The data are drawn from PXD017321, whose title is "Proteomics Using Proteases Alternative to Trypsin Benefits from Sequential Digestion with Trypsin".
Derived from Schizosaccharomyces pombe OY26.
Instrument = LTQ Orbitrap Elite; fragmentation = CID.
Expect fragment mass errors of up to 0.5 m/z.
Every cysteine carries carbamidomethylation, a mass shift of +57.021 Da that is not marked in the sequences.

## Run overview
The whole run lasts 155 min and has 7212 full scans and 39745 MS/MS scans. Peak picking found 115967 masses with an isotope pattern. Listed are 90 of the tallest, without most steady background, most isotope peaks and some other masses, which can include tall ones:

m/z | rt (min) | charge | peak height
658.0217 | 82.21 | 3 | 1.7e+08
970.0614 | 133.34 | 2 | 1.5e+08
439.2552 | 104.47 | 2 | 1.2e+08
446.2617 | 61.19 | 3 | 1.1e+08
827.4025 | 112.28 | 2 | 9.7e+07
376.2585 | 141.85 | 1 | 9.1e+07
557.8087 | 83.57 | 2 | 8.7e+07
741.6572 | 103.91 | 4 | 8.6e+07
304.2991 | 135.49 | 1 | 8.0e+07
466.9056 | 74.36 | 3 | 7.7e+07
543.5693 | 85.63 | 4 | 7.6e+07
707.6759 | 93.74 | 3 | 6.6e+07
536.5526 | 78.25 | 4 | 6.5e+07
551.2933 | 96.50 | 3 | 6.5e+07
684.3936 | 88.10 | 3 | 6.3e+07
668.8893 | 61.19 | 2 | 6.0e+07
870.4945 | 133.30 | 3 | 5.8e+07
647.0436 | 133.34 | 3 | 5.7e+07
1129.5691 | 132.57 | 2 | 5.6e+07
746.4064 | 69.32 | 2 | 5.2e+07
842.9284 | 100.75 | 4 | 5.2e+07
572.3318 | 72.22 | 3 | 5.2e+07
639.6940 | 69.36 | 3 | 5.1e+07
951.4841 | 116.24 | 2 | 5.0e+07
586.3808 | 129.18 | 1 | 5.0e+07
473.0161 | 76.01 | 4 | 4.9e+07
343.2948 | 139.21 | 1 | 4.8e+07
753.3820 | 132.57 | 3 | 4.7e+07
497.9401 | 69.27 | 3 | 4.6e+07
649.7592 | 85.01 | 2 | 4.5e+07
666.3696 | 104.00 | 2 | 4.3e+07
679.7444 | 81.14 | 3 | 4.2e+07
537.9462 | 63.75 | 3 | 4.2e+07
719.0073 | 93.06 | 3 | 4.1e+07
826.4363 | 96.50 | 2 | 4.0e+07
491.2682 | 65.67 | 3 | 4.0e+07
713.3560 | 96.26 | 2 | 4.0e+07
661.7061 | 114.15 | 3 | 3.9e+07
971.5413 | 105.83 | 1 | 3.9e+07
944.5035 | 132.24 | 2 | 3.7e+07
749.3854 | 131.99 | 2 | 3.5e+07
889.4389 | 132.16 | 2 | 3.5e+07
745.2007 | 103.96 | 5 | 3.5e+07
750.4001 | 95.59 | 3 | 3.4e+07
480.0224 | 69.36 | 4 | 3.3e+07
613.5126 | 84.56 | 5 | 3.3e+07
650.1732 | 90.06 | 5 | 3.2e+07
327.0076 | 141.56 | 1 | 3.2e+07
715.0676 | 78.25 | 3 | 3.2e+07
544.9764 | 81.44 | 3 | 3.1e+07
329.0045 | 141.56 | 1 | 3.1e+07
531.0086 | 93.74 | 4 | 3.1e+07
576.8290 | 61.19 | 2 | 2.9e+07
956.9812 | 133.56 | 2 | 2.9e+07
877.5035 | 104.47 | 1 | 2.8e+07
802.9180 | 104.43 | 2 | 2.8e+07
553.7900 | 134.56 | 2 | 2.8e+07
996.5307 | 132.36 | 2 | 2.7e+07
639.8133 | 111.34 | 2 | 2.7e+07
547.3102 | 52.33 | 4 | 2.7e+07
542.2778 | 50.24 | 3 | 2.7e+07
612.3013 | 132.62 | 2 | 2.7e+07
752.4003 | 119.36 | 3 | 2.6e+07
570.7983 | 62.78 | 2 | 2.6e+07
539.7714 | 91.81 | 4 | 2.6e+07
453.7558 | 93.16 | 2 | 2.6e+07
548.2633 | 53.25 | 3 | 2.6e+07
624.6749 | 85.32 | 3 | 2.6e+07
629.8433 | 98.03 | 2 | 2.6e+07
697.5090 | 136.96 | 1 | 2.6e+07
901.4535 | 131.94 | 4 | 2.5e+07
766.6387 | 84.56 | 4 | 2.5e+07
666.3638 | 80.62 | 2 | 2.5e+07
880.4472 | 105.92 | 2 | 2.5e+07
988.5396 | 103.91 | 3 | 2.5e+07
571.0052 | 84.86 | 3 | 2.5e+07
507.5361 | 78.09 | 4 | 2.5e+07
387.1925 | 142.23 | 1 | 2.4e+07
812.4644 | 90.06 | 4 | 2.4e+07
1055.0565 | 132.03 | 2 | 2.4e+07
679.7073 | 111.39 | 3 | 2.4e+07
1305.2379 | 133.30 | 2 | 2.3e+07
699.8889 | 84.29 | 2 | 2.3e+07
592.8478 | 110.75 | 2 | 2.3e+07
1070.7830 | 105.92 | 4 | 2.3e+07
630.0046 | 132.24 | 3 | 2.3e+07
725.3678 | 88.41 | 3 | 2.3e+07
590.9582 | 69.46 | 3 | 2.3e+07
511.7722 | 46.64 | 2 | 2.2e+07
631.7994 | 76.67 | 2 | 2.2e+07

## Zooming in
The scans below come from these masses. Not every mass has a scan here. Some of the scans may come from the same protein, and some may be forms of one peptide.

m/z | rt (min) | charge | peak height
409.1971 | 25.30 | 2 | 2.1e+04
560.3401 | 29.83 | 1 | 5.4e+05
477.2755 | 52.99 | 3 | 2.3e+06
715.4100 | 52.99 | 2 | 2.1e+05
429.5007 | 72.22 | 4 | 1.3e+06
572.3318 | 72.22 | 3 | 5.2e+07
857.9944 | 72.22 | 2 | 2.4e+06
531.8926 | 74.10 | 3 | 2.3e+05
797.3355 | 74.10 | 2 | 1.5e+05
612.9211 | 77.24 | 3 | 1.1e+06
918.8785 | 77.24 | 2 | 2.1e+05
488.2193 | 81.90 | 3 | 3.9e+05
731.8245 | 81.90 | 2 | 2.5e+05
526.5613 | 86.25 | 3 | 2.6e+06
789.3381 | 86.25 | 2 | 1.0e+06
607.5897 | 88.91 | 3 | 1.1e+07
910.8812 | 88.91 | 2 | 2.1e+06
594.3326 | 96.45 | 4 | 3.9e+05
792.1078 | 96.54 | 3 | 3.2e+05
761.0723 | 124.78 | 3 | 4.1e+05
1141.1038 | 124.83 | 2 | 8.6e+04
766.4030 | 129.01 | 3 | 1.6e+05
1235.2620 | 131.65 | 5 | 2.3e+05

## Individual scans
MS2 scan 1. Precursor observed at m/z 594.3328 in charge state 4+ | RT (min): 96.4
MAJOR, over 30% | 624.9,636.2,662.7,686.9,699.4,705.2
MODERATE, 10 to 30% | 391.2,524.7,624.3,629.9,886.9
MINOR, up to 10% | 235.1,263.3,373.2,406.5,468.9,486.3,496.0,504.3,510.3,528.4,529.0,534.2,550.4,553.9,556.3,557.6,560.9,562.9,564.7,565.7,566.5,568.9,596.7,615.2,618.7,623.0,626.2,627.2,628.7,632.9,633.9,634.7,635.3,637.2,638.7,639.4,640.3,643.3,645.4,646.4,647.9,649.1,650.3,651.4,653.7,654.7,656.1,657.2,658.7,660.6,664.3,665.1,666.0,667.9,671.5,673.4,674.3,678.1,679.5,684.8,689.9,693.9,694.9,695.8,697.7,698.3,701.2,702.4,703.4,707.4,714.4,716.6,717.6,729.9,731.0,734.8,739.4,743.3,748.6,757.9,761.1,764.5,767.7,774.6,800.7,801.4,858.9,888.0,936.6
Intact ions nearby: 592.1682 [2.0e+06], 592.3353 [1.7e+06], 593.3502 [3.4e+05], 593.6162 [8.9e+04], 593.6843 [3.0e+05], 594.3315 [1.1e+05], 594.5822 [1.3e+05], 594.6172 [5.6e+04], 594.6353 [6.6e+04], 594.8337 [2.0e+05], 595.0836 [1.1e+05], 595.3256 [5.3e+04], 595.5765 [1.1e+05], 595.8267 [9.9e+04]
Marked peaks: 636.2: y11++, 686.9: y12++, 743.3: y13++, 886.9: y16++, 705.2: y19+++, 391.2: b3, 504.3: b4, 235.1: a2
Best candidate: DFQIVGDDLTVTNVKRLRTAI, probability 99%

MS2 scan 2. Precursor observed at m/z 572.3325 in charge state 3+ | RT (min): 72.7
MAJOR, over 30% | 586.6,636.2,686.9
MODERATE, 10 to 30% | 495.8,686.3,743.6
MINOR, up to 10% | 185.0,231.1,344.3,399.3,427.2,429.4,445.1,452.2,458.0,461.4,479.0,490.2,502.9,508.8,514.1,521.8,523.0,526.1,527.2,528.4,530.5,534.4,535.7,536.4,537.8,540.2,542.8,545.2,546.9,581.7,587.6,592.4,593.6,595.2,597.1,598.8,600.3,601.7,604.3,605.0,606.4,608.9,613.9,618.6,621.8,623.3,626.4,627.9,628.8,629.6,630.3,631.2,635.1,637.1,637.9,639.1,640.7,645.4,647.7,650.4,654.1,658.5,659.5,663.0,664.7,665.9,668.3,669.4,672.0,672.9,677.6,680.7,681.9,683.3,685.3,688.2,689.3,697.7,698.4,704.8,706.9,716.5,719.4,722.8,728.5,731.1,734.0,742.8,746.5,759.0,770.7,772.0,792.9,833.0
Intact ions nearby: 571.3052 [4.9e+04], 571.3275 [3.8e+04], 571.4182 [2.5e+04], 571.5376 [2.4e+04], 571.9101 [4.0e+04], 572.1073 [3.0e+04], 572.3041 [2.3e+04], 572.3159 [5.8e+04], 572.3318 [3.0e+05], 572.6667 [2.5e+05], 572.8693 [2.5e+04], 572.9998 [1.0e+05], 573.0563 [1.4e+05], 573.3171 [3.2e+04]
Marked peaks: 586.6: y10++, 636.2: y11++, 686.9: y12++, 495.8: y13+++, 534.4: y14+++, 231.1: b2, 445.1: b4, 645.4: b6, 528.4: y14-H2O+++ or y14-NH3+++
Best candidate: DDLTVTNVKRLRTAI, probability 99%

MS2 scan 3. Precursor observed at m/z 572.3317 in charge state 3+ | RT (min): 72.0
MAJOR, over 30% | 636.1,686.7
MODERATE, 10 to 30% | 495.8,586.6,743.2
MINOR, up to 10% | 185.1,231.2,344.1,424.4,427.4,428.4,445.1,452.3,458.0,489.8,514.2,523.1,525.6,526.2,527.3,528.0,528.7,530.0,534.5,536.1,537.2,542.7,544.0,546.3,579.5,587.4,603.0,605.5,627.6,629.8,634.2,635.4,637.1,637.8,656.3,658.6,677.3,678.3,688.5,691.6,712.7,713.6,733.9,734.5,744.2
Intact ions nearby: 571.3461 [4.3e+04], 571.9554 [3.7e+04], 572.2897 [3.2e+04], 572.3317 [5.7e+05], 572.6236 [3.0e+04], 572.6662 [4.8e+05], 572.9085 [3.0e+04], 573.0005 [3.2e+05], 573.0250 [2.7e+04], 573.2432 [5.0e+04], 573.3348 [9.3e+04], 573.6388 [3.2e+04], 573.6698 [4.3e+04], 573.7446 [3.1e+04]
Same precursor as scan 2. Shared peaks include scan 2's b4, y10++, y11++, y12++ and y13+++.
Marked peaks: 536.1: y9++, 586.6: y10++, 636.1: y11++, 686.7: y12++, 743.2: y13++, 495.8: y13+++, 344.1: b3, 445.1: b4
Best candidate: DDLTVTNVKRLRTAI, probability 90%

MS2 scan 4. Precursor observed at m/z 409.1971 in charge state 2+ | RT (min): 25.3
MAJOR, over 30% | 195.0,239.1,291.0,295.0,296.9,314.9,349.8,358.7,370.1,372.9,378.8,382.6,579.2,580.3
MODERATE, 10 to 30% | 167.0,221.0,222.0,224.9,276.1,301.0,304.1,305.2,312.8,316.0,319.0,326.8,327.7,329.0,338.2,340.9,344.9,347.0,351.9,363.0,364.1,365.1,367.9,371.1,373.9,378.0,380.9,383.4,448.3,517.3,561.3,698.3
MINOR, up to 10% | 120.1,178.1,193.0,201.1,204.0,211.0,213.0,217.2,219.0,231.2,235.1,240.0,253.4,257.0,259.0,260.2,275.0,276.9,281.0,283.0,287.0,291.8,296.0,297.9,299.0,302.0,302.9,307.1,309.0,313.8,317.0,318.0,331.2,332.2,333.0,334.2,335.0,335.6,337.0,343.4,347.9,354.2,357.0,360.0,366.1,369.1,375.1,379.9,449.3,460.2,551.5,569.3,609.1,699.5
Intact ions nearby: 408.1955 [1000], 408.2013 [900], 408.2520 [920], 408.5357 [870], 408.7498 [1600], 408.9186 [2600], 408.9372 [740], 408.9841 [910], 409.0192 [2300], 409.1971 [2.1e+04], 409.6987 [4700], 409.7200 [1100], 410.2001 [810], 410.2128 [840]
Marked peaks: 120.1: y1, 448.3: y4, 579.2: y5, 358.7: y6++, 239.1: b2, 370.1: b3, 569.3: b5, 698.3: b6, 561.3: y5-H2O, 221.0: b2-H2O, 211.0: a2, 349.8: b6++ or y6-H2O++, 580.3: y5 iso1
Best candidate: THMKAET, probability 99%

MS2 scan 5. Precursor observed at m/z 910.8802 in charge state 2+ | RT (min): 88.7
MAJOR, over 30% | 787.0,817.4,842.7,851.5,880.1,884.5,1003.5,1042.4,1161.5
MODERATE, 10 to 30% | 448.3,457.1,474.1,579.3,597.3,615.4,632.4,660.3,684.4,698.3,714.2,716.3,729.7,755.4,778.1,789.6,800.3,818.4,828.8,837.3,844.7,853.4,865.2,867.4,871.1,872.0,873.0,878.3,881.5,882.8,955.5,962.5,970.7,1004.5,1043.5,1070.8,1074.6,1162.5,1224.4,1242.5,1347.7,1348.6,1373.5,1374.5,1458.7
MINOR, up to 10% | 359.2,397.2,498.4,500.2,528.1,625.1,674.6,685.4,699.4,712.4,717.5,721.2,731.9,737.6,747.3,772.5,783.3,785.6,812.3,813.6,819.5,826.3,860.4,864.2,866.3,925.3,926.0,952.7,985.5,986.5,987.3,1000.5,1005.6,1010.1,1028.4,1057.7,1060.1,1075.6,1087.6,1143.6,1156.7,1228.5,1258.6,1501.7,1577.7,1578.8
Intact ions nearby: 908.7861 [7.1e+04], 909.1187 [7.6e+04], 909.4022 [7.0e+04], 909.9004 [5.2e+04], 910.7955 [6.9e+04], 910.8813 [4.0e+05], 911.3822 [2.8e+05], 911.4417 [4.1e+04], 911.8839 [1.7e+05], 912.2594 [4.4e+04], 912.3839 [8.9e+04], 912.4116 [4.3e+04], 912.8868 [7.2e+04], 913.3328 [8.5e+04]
Against scan 4, this peptide measures about 1003.37 Da heavier. Recurring here: that scan's y4 and y5. Shifted by that mass: scan 4's b2 to 1242.5 (b10 here), b3 to 1373.5 (b11 here).
Marked peaks: 448.3: y4, 579.3: y5, 716.3: y6, 817.4: y7, 1003.5: y8, 1074.6: y9, 1161.5: y10, 1347.7: y11, 731.9: y12++, 1577.7: y13, 853.4: y14++, 359.2: b3, 474.1: b4, 660.3: b5, 747.3: b6, 1242.5: b10, 1373.5: b11, 1501.7: b12, 787.0: b13++, 851.5: b14++, 698.3: y6-H2O, 985.5: y8-H2O, 1143.6: y10-H2O, 457.1: b4-NH3, 1087.6: b9-H2O, 1224.4: b10-H2O, 717.5: y6 iso1, 1075.6: y9 iso1, 1162.5: y10 iso1, 1348.6: y11 iso1, 1374.5: b11 iso1, 1578.8: y13 iso1
Best candidate: DQDDWSAWTHMKAET, probability 99%

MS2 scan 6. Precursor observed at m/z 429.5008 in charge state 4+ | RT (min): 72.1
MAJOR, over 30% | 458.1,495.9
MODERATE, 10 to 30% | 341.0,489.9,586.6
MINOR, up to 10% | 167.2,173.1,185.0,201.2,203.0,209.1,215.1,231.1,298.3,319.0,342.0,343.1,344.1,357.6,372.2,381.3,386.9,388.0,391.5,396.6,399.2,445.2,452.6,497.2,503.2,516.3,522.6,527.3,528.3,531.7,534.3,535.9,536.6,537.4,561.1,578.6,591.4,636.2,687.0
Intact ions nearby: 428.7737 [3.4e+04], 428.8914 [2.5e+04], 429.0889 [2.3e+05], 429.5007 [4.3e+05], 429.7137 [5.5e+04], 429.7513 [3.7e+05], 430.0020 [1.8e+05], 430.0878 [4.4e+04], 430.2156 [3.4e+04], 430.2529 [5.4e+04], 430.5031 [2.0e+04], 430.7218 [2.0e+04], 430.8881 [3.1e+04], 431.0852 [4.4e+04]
The same neutral mass as scan 3, at another charge and at about the same time. The peaks in common include that scan's y9++, y10++, y11++ and y13+++.
Marked peaks: 535.9: y9++, 586.6: y10++, 391.5: y10+++, 636.2: y11++, 458.1: y12+++, 495.9: y13+++, 231.1: b2, 185.0: y2-H2O
Best candidate: DDLTVTNVKRLRTAI, probability 99%

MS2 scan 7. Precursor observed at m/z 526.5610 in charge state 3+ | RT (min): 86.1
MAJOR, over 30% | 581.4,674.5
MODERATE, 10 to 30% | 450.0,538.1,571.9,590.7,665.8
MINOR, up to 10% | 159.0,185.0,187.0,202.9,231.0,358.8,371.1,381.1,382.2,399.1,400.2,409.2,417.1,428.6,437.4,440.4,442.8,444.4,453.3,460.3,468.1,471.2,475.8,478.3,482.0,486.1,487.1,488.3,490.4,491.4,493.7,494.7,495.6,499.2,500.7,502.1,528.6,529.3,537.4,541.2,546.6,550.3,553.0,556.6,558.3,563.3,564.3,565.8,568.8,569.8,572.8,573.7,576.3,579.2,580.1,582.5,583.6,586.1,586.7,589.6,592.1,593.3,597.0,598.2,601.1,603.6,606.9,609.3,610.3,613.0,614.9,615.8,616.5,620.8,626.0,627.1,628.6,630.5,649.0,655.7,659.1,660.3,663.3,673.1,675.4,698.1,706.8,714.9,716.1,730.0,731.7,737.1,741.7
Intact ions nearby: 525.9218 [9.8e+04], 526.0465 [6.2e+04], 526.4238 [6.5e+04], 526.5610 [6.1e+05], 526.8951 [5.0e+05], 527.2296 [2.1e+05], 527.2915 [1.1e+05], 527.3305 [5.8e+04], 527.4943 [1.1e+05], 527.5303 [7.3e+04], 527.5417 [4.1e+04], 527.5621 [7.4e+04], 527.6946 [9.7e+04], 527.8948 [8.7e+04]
Marked peaks: 579.2: y5, 538.1: y9++, 581.4: y10++, 674.5: y11++, 450.0: y11+++, 417.1: b3, 159.0: immonium W
Best candidate: DDWSAWTHMKAET, probability 99%

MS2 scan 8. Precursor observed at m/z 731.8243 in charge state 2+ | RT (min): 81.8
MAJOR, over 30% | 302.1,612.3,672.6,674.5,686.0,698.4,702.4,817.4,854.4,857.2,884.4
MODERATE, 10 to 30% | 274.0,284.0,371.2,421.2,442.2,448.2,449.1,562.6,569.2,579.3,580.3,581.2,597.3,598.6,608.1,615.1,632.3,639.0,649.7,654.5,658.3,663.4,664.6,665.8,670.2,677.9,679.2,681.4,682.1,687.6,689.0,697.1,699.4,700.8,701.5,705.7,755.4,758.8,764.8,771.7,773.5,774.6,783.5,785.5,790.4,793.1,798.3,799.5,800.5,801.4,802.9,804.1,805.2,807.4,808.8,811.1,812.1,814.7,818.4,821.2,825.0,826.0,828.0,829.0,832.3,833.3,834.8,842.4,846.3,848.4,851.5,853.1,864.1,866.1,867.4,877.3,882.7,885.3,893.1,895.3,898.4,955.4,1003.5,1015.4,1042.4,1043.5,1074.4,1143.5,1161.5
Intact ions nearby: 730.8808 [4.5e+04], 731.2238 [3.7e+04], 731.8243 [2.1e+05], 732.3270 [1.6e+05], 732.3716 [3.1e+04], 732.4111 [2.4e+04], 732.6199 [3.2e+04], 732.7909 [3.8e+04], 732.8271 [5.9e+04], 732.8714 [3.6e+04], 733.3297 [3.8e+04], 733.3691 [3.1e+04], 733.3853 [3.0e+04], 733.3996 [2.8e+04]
Compared with scan 7, this peptide measures about 115.03 Da lighter. The peaks in common include that scan's y5 and y11++. Moved by the same mass: that scan's b3 to 302.1 (b2 here).
Marked peaks: 448.2: y4, 579.3: y5, 817.4: y7, 1003.5: y8, 1074.4: y9, 1161.5: y10, 674.5: y11++, 302.1: b2, 884.4: b7, 1015.4: b8, 1143.5: b9, 672.6: b11++, 284.0: b2-H2O, 371.2: b3-H2O, 442.2: b4-H2O, 274.0: a2, 818.4: y7 iso1, 885.3: b7 iso1
Best candidate: DWSAWTHMKAET, probability 99%

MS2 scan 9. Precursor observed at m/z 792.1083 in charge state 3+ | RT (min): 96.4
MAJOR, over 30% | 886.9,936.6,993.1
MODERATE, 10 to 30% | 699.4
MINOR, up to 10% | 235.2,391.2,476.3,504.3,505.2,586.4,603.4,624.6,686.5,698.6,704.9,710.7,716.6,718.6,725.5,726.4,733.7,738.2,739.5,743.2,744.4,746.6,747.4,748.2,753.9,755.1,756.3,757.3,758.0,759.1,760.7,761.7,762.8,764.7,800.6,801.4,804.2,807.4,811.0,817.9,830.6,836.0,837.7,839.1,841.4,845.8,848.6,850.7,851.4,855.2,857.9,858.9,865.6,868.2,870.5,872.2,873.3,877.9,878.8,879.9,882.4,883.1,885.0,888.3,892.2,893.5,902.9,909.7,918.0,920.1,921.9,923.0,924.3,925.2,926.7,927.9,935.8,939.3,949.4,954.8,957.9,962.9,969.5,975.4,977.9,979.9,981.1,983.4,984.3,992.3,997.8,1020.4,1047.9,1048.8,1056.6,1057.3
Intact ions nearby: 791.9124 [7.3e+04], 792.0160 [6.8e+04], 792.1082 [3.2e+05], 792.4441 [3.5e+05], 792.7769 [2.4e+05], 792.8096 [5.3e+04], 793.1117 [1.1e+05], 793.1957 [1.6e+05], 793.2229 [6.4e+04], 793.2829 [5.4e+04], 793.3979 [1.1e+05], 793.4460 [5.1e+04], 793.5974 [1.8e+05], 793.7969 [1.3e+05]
Same neutral mass as scan 1, at another charge and at about the same time. Shared peaks include scan 1's b3, b4, y12++ and y16++.
Marked peaks: 686.5: y12++, 800.6: y14++, 886.9: y16++, 935.8: y17++, 391.2: b3, 504.3: b4, 603.4: b5, 235.2: a2, 505.2: b4 iso1
Best candidate: DFQIVGDDLTVTNVKRLRTAI, probability 99%

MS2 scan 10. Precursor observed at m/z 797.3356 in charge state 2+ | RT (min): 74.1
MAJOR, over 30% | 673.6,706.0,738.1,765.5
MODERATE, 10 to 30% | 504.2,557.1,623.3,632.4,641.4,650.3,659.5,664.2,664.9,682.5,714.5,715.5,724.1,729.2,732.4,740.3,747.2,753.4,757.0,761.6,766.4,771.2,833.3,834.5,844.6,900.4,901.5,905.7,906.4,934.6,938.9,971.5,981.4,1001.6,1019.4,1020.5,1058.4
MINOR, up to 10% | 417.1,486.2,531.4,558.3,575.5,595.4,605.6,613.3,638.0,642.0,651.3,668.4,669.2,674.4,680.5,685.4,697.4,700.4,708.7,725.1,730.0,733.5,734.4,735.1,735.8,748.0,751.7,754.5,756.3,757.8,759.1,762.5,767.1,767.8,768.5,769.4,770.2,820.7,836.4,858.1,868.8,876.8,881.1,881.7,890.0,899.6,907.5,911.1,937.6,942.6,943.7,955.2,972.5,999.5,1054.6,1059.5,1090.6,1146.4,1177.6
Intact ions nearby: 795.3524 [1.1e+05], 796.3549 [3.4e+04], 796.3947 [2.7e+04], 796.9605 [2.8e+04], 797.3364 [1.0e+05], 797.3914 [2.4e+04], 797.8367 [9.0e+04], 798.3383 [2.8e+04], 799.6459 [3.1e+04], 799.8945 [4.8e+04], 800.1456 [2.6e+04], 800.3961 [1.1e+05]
Relative to scan 7, this peptide measures about 16.00 Da heavier. Shared peaks include scan 7's b3. Shifted by that mass, divided by the ion's charge: scan 7's y5 to 595.4, y11++ to 682.5.
Marked peaks: 595.4: y5, 732.4: y6, 833.3: y7, 1019.4: y8, 1090.6: y9, 1177.6: y10, 682.5: y11++, 417.1: b3, 504.2: b4, 999.5: b8, 1146.4: b9, 738.1: b12++, 486.2: b4-H2O, 557.1: b5-H2O, 981.4: b8-H2O, 673.6: b11++ or y11-H2O++, 733.5: y6 iso1, 834.5: y7 iso1, 1020.5: y8 iso1
Best candidate: DDWSAWTHM(ox)KAET, probability 99%

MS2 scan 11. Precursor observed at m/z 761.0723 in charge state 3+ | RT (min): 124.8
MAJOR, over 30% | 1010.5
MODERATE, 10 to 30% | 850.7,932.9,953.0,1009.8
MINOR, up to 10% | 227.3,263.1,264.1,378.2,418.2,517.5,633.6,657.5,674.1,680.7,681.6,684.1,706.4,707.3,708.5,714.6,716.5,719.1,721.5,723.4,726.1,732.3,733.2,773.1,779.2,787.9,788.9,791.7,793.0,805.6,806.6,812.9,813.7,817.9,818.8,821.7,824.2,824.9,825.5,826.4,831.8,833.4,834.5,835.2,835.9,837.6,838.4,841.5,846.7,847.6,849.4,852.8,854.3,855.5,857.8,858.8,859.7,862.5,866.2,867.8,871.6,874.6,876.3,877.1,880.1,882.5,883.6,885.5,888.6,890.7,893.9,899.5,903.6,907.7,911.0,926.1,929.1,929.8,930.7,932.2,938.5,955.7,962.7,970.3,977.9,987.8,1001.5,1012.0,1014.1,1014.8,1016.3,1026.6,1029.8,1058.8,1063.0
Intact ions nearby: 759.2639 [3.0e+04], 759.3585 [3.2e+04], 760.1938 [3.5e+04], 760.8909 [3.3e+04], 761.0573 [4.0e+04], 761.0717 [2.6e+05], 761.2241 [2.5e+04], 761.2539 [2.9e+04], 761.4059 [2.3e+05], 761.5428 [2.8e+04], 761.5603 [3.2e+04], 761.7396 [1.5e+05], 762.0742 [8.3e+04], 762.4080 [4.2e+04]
Marked peaks: 263.1: y2, 932.9: y16++, 1014.1: y17++, 418.2: b3, 953.0: b16++, 1010.5: b17++, 1058.8: b18++
Best candidate: (+26)-DLYVELSKKYPIVSIEDPF, probability 85%

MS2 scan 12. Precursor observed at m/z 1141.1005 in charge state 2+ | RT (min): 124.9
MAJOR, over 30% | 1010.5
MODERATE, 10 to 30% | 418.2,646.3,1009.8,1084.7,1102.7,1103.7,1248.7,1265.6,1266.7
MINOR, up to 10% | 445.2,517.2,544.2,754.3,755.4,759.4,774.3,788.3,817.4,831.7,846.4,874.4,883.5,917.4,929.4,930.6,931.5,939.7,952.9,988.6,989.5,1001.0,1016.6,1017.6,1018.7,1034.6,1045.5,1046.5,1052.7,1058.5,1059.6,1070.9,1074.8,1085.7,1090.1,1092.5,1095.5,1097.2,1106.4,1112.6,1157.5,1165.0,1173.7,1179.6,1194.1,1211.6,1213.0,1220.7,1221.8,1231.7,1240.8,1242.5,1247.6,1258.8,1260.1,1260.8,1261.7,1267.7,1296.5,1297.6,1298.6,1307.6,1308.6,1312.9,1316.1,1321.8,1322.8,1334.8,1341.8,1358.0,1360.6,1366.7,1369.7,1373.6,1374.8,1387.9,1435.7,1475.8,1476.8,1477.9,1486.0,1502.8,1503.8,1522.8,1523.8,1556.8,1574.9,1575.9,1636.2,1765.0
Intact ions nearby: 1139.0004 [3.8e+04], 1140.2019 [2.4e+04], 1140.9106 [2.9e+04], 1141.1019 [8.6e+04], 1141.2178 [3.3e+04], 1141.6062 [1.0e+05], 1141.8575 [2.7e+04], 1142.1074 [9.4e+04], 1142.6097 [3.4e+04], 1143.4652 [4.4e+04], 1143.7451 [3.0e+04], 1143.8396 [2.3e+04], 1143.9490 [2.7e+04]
Marked peaks: 1179.6: y10, 1307.6: y11, 1435.7: y12, 1522.8: y13, 1765.0: y15, 418.2: b3, 517.2: b4, 646.3: b5, 759.4: b6, 846.4: b7, 1102.7: b9, 1265.6: b10, 1475.8: b12, 1574.9: b13, 1010.5: b17++, 1084.7: b9-H2O, 1247.6: b10-H2O, 1248.7: b10-NH3, 1556.8: b13-H2O, 1085.7: b9-H2O iso1, 1266.7: b10 iso1, 1308.6: y11 iso1, 1476.8: b12 iso1, 1523.8: y13 iso1, 1575.9: b13 iso1
Best candidate: (+26)-DLYVELSKKYPIVSIEDPF, probability 85%

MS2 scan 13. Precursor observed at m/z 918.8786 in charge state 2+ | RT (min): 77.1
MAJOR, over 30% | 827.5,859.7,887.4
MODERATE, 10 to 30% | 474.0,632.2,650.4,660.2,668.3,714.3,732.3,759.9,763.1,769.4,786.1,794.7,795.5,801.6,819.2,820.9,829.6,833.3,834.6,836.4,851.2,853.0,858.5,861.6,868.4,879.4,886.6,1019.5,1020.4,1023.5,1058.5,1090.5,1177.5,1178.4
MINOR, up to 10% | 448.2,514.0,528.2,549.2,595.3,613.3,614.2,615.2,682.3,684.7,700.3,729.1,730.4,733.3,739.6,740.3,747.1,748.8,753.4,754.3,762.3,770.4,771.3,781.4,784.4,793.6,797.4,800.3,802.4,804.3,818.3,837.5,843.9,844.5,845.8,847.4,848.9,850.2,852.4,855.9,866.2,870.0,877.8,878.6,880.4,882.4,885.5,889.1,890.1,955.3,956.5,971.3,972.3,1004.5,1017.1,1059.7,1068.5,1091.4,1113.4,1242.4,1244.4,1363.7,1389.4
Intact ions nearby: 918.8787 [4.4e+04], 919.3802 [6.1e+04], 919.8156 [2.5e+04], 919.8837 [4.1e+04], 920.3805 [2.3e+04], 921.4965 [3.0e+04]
Against scan 5, the neutral mass is about 16.00 Da heavier. Recurring here: that scan's b4, b5, b6, b10 and y4. Shifted by that mass, divided by the ion's charge: that scan's b11 to 1389.4, b14++ to 859.7, y5 to 595.3, y6 to 732.3, y7 to 833.3.
Marked peaks: 448.2: y4, 595.3: y5, 732.3: y6, 833.3: y7, 1019.5: y8, 1090.5: y9, 1177.5: y10, 1363.7: y11, 682.3: y11++, 797.4: y13++, 861.6: y14++, 474.0: b4, 660.2: b5, 747.1: b6, 818.3: b7, 1004.5: b8, 1242.4: b10, 1389.4: b11, 859.7: b14++, 714.3: y6-H2O, 729.1: b6-H2O, 800.3: b7-H2O, 632.2: a5, 733.3: y6 iso1, 1020.4: y8 iso1, 1091.4: y9 iso1, 1178.4: y10 iso1
Best candidate: DQDDWSAWTHM(ox)KAET, probability 99%

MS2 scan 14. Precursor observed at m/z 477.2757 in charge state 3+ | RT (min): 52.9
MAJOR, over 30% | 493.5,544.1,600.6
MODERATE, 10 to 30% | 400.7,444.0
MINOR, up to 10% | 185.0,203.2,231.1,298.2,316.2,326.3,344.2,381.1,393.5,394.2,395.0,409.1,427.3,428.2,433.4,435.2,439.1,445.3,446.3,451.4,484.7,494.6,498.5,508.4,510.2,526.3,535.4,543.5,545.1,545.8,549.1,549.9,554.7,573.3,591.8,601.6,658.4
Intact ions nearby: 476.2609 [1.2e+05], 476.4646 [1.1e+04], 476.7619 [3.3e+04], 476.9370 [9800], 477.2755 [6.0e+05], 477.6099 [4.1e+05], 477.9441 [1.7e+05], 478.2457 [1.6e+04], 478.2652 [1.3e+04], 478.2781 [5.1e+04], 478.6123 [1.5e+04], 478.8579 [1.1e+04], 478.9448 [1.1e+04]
Relative to scan 3, this peptide measures about 285.17 Da lighter. Recurring here: that scan's b3. Shifted by that mass, divided by the ion's charge: scan 3's y10++ to 444.0 (y7++ here), y11++ to 493.5 (y8++ here), y13++ to 600.6 (y10++ here), y13+++ to 400.7 (y10+++ here).
Marked peaks: 444.0: y7++, 493.5: y8++, 600.6: y10++, 400.7: y10+++, 231.1: b2, 344.2: b3, 526.3: b5-H2O, 544.1: y9++ or b5
Best candidate: DDLTVTNVKRLR, probability 99%

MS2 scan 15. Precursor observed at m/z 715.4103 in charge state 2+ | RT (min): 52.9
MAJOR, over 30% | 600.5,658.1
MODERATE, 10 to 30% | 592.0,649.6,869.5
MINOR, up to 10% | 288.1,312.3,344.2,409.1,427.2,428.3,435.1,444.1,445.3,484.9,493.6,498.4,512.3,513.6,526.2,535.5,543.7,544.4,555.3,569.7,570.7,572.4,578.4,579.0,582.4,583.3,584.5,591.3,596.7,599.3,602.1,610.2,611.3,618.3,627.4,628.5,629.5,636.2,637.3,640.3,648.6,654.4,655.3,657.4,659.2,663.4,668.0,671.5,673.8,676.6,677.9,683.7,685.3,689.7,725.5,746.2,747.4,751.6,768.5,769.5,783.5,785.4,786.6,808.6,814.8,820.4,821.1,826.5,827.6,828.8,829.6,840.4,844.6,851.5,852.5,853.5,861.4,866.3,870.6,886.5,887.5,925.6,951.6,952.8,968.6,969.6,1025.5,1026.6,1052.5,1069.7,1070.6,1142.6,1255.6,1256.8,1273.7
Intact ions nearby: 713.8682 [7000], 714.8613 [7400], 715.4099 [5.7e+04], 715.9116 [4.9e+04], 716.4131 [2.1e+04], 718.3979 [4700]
Marked peaks: 288.1: y2, 572.4: y4, 671.5: y5, 886.5: y7, 600.5: y10++, 658.1: y11++, 445.3: b4, 1255.6: b11, 555.3: y4-NH3, 654.4: y5-NH3, 768.5: y6-NH3, 869.5: y7-NH3, 1069.7: y9-NH3, 526.2: b5-H2O, 627.4: b6-H2O, 840.4: b8-H2O, 655.3: y5-NH3 iso1, 769.5: y6-NH3 iso1, 870.6: y7-NH3 iso1, 887.5: y7 iso1, 1070.6: y9-NH3 iso1, 1256.8: b11 iso1
Best candidate: DDLTVTNVKRLR, probability 99%

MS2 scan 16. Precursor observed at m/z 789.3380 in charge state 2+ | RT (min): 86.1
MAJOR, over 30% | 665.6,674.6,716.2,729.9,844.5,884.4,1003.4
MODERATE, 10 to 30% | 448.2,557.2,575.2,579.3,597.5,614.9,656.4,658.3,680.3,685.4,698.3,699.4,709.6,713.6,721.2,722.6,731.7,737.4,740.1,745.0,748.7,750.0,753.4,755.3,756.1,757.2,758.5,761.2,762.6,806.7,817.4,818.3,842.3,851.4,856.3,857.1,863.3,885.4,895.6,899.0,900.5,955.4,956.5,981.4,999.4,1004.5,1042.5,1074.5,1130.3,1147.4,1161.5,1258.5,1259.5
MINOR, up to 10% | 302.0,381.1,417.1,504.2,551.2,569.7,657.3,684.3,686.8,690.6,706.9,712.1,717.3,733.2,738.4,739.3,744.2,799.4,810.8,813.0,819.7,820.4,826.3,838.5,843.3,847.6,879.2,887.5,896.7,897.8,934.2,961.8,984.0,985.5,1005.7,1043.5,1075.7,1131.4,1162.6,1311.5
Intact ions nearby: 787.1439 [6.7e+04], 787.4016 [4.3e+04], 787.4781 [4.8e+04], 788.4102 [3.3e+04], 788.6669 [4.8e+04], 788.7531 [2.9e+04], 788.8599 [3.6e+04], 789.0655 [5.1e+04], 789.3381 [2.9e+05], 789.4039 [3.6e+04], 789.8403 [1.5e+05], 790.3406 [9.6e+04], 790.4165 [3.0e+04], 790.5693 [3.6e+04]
The same neutral mass as scan 7, at another charge and at about the same time. The peaks in common include scan 7's b3, y5 and y11++.
Marked peaks: 448.2: y4, 579.3: y5, 716.2: y6, 817.4: y7, 1003.4: y8, 1074.5: y9, 1161.5: y10, 674.6: y11++, 417.1: b3, 504.2: b4, 575.2: b5, 761.2: b6, 999.4: b8, 1130.3: b9, 1258.5: b10, 729.9: b12++, 302.0: y3-H2O, 799.4: y7-H2O, 557.2: b5-H2O, 981.4: b8-H2O, 1311.5: b11-H2O, 665.6: b11++ or y11-H2O++, 717.3: y6 iso1, 1004.5: y8 iso1, 1075.7: y9 iso1, 1131.4: b9 iso1, 1162.6: y10 iso1, 1259.5: b10 iso1
Best candidate: DDWSAWTHMKAET, probability 99%

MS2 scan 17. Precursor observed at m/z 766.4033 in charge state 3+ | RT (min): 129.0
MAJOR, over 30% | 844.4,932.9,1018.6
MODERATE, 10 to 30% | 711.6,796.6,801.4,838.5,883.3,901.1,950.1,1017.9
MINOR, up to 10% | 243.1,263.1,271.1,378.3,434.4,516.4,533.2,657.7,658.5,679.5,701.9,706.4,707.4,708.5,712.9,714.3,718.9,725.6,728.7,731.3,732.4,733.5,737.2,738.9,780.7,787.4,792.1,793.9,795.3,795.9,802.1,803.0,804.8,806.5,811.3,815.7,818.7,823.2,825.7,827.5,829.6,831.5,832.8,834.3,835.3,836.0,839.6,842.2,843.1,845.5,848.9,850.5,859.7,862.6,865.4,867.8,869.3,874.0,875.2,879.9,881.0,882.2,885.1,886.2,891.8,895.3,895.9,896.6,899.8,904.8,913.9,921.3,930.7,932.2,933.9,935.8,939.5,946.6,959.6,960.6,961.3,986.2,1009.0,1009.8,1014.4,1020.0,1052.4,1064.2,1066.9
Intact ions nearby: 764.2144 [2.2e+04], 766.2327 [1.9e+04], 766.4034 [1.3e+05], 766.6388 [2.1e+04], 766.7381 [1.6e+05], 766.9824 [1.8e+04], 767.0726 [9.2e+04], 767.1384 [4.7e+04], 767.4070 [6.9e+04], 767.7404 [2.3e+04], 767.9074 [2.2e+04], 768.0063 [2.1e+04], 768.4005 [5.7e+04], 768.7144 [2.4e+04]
Compared with scan 11, the neutral mass is about 15.99 Da heavier. Shared peaks include scan 11's y2, y16++ and y17++. Shifted by that mass, divided by the ion's charge: scan 11's b16++ to 960.6.
Marked peaks: 263.1: y2, 707.4: y6, 806.5: y7, 883.3: y15++, 932.9: y16++, 1014.4: y17++, 271.1: b2, 533.2: b4, 862.6: b7, 960.6: b16++, 1017.9: b17++, 711.6: b18+++, 844.4: b7-H2O, 845.5: b7-H2O iso1
Best candidate: (ac)-DLYVELSKKYPIVSIEDPF, probability 85%

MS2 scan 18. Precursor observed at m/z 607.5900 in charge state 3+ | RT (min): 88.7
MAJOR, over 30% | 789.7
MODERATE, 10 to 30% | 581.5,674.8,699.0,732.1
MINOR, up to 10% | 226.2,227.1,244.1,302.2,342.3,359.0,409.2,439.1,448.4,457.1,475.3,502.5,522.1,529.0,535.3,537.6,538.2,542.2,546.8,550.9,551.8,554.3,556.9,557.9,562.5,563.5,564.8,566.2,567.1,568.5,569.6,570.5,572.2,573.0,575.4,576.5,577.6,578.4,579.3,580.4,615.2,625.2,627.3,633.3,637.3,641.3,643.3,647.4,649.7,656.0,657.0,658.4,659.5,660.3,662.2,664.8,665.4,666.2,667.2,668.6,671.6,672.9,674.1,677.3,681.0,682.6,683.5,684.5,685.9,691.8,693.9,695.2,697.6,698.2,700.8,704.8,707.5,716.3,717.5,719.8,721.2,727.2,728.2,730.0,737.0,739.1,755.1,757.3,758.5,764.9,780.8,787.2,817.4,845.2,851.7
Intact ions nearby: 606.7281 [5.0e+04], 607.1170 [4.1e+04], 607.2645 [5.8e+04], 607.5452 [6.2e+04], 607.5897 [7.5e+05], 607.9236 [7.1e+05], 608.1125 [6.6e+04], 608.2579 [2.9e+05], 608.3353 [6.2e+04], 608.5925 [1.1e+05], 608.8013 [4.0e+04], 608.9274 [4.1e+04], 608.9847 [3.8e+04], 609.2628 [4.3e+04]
The same neutral mass as scan 5, at another charge and at about the same time. Shared peaks include that scan's y5, y6 and y12++.
Marked peaks: 579.3: y5, 716.3: y6, 581.5: y10++, 732.1: y12++, 789.7: y13++, 244.1: b2
Best candidate: DQDDWSAWTHMKAET, probability 99%

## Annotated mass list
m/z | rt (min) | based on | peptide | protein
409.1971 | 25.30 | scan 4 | THMKAET | eno101
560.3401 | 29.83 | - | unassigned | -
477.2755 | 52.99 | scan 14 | DDLTVTNVKRLR | eno101
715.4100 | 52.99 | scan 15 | DDLTVTNVKRLR | eno101
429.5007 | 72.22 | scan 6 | DDLTVTNVKRLRTAI | eno101
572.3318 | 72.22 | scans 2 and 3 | DDLTVTNVKRLRTAI | eno101
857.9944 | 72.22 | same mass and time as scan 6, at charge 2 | DDLTVTNVKRLRTAI | eno101
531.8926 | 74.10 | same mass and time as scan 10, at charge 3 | DDWSAWTHM(ox)KAET | eno101
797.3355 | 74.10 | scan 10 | DDWSAWTHM(ox)KAET | eno101
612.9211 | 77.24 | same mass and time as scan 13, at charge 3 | DQDDWSAWTHM(ox)KAET | eno101
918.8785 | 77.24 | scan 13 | DQDDWSAWTHM(ox)KAET | eno101
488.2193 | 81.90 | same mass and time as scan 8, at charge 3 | DWSAWTHMKAET | eno101
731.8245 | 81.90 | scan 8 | DWSAWTHMKAET | eno101
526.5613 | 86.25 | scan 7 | DDWSAWTHMKAET | eno101
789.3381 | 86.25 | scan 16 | DDWSAWTHMKAET | eno101
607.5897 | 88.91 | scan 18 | DQDDWSAWTHMKAET | eno101
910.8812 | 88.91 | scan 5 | DQDDWSAWTHMKAET | eno101
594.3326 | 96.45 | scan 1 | DFQIVGDDLTVTNVKRLRTAI | eno101
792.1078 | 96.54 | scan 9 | DFQIVGDDLTVTNVKRLRTAI | eno101
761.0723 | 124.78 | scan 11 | (+26)-DLYVELSKKYPIVSIEDPF | eno101
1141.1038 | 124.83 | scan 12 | (+26)-DLYVELSKKYPIVSIEDPF | eno101
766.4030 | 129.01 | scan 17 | (ac)-DLYVELSKKYPIVSIEDPF | eno101
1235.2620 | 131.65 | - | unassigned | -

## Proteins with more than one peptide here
- Scans 1, 2, 3, 4, 5, 6, 7, 8, 9, 10, 11, 12, 13, 14, 15, 16, 17 and 18: 8 peptides of Enolase 1-1 (eno101, P40370). These scans cover residues 280-334 of its 439 residues.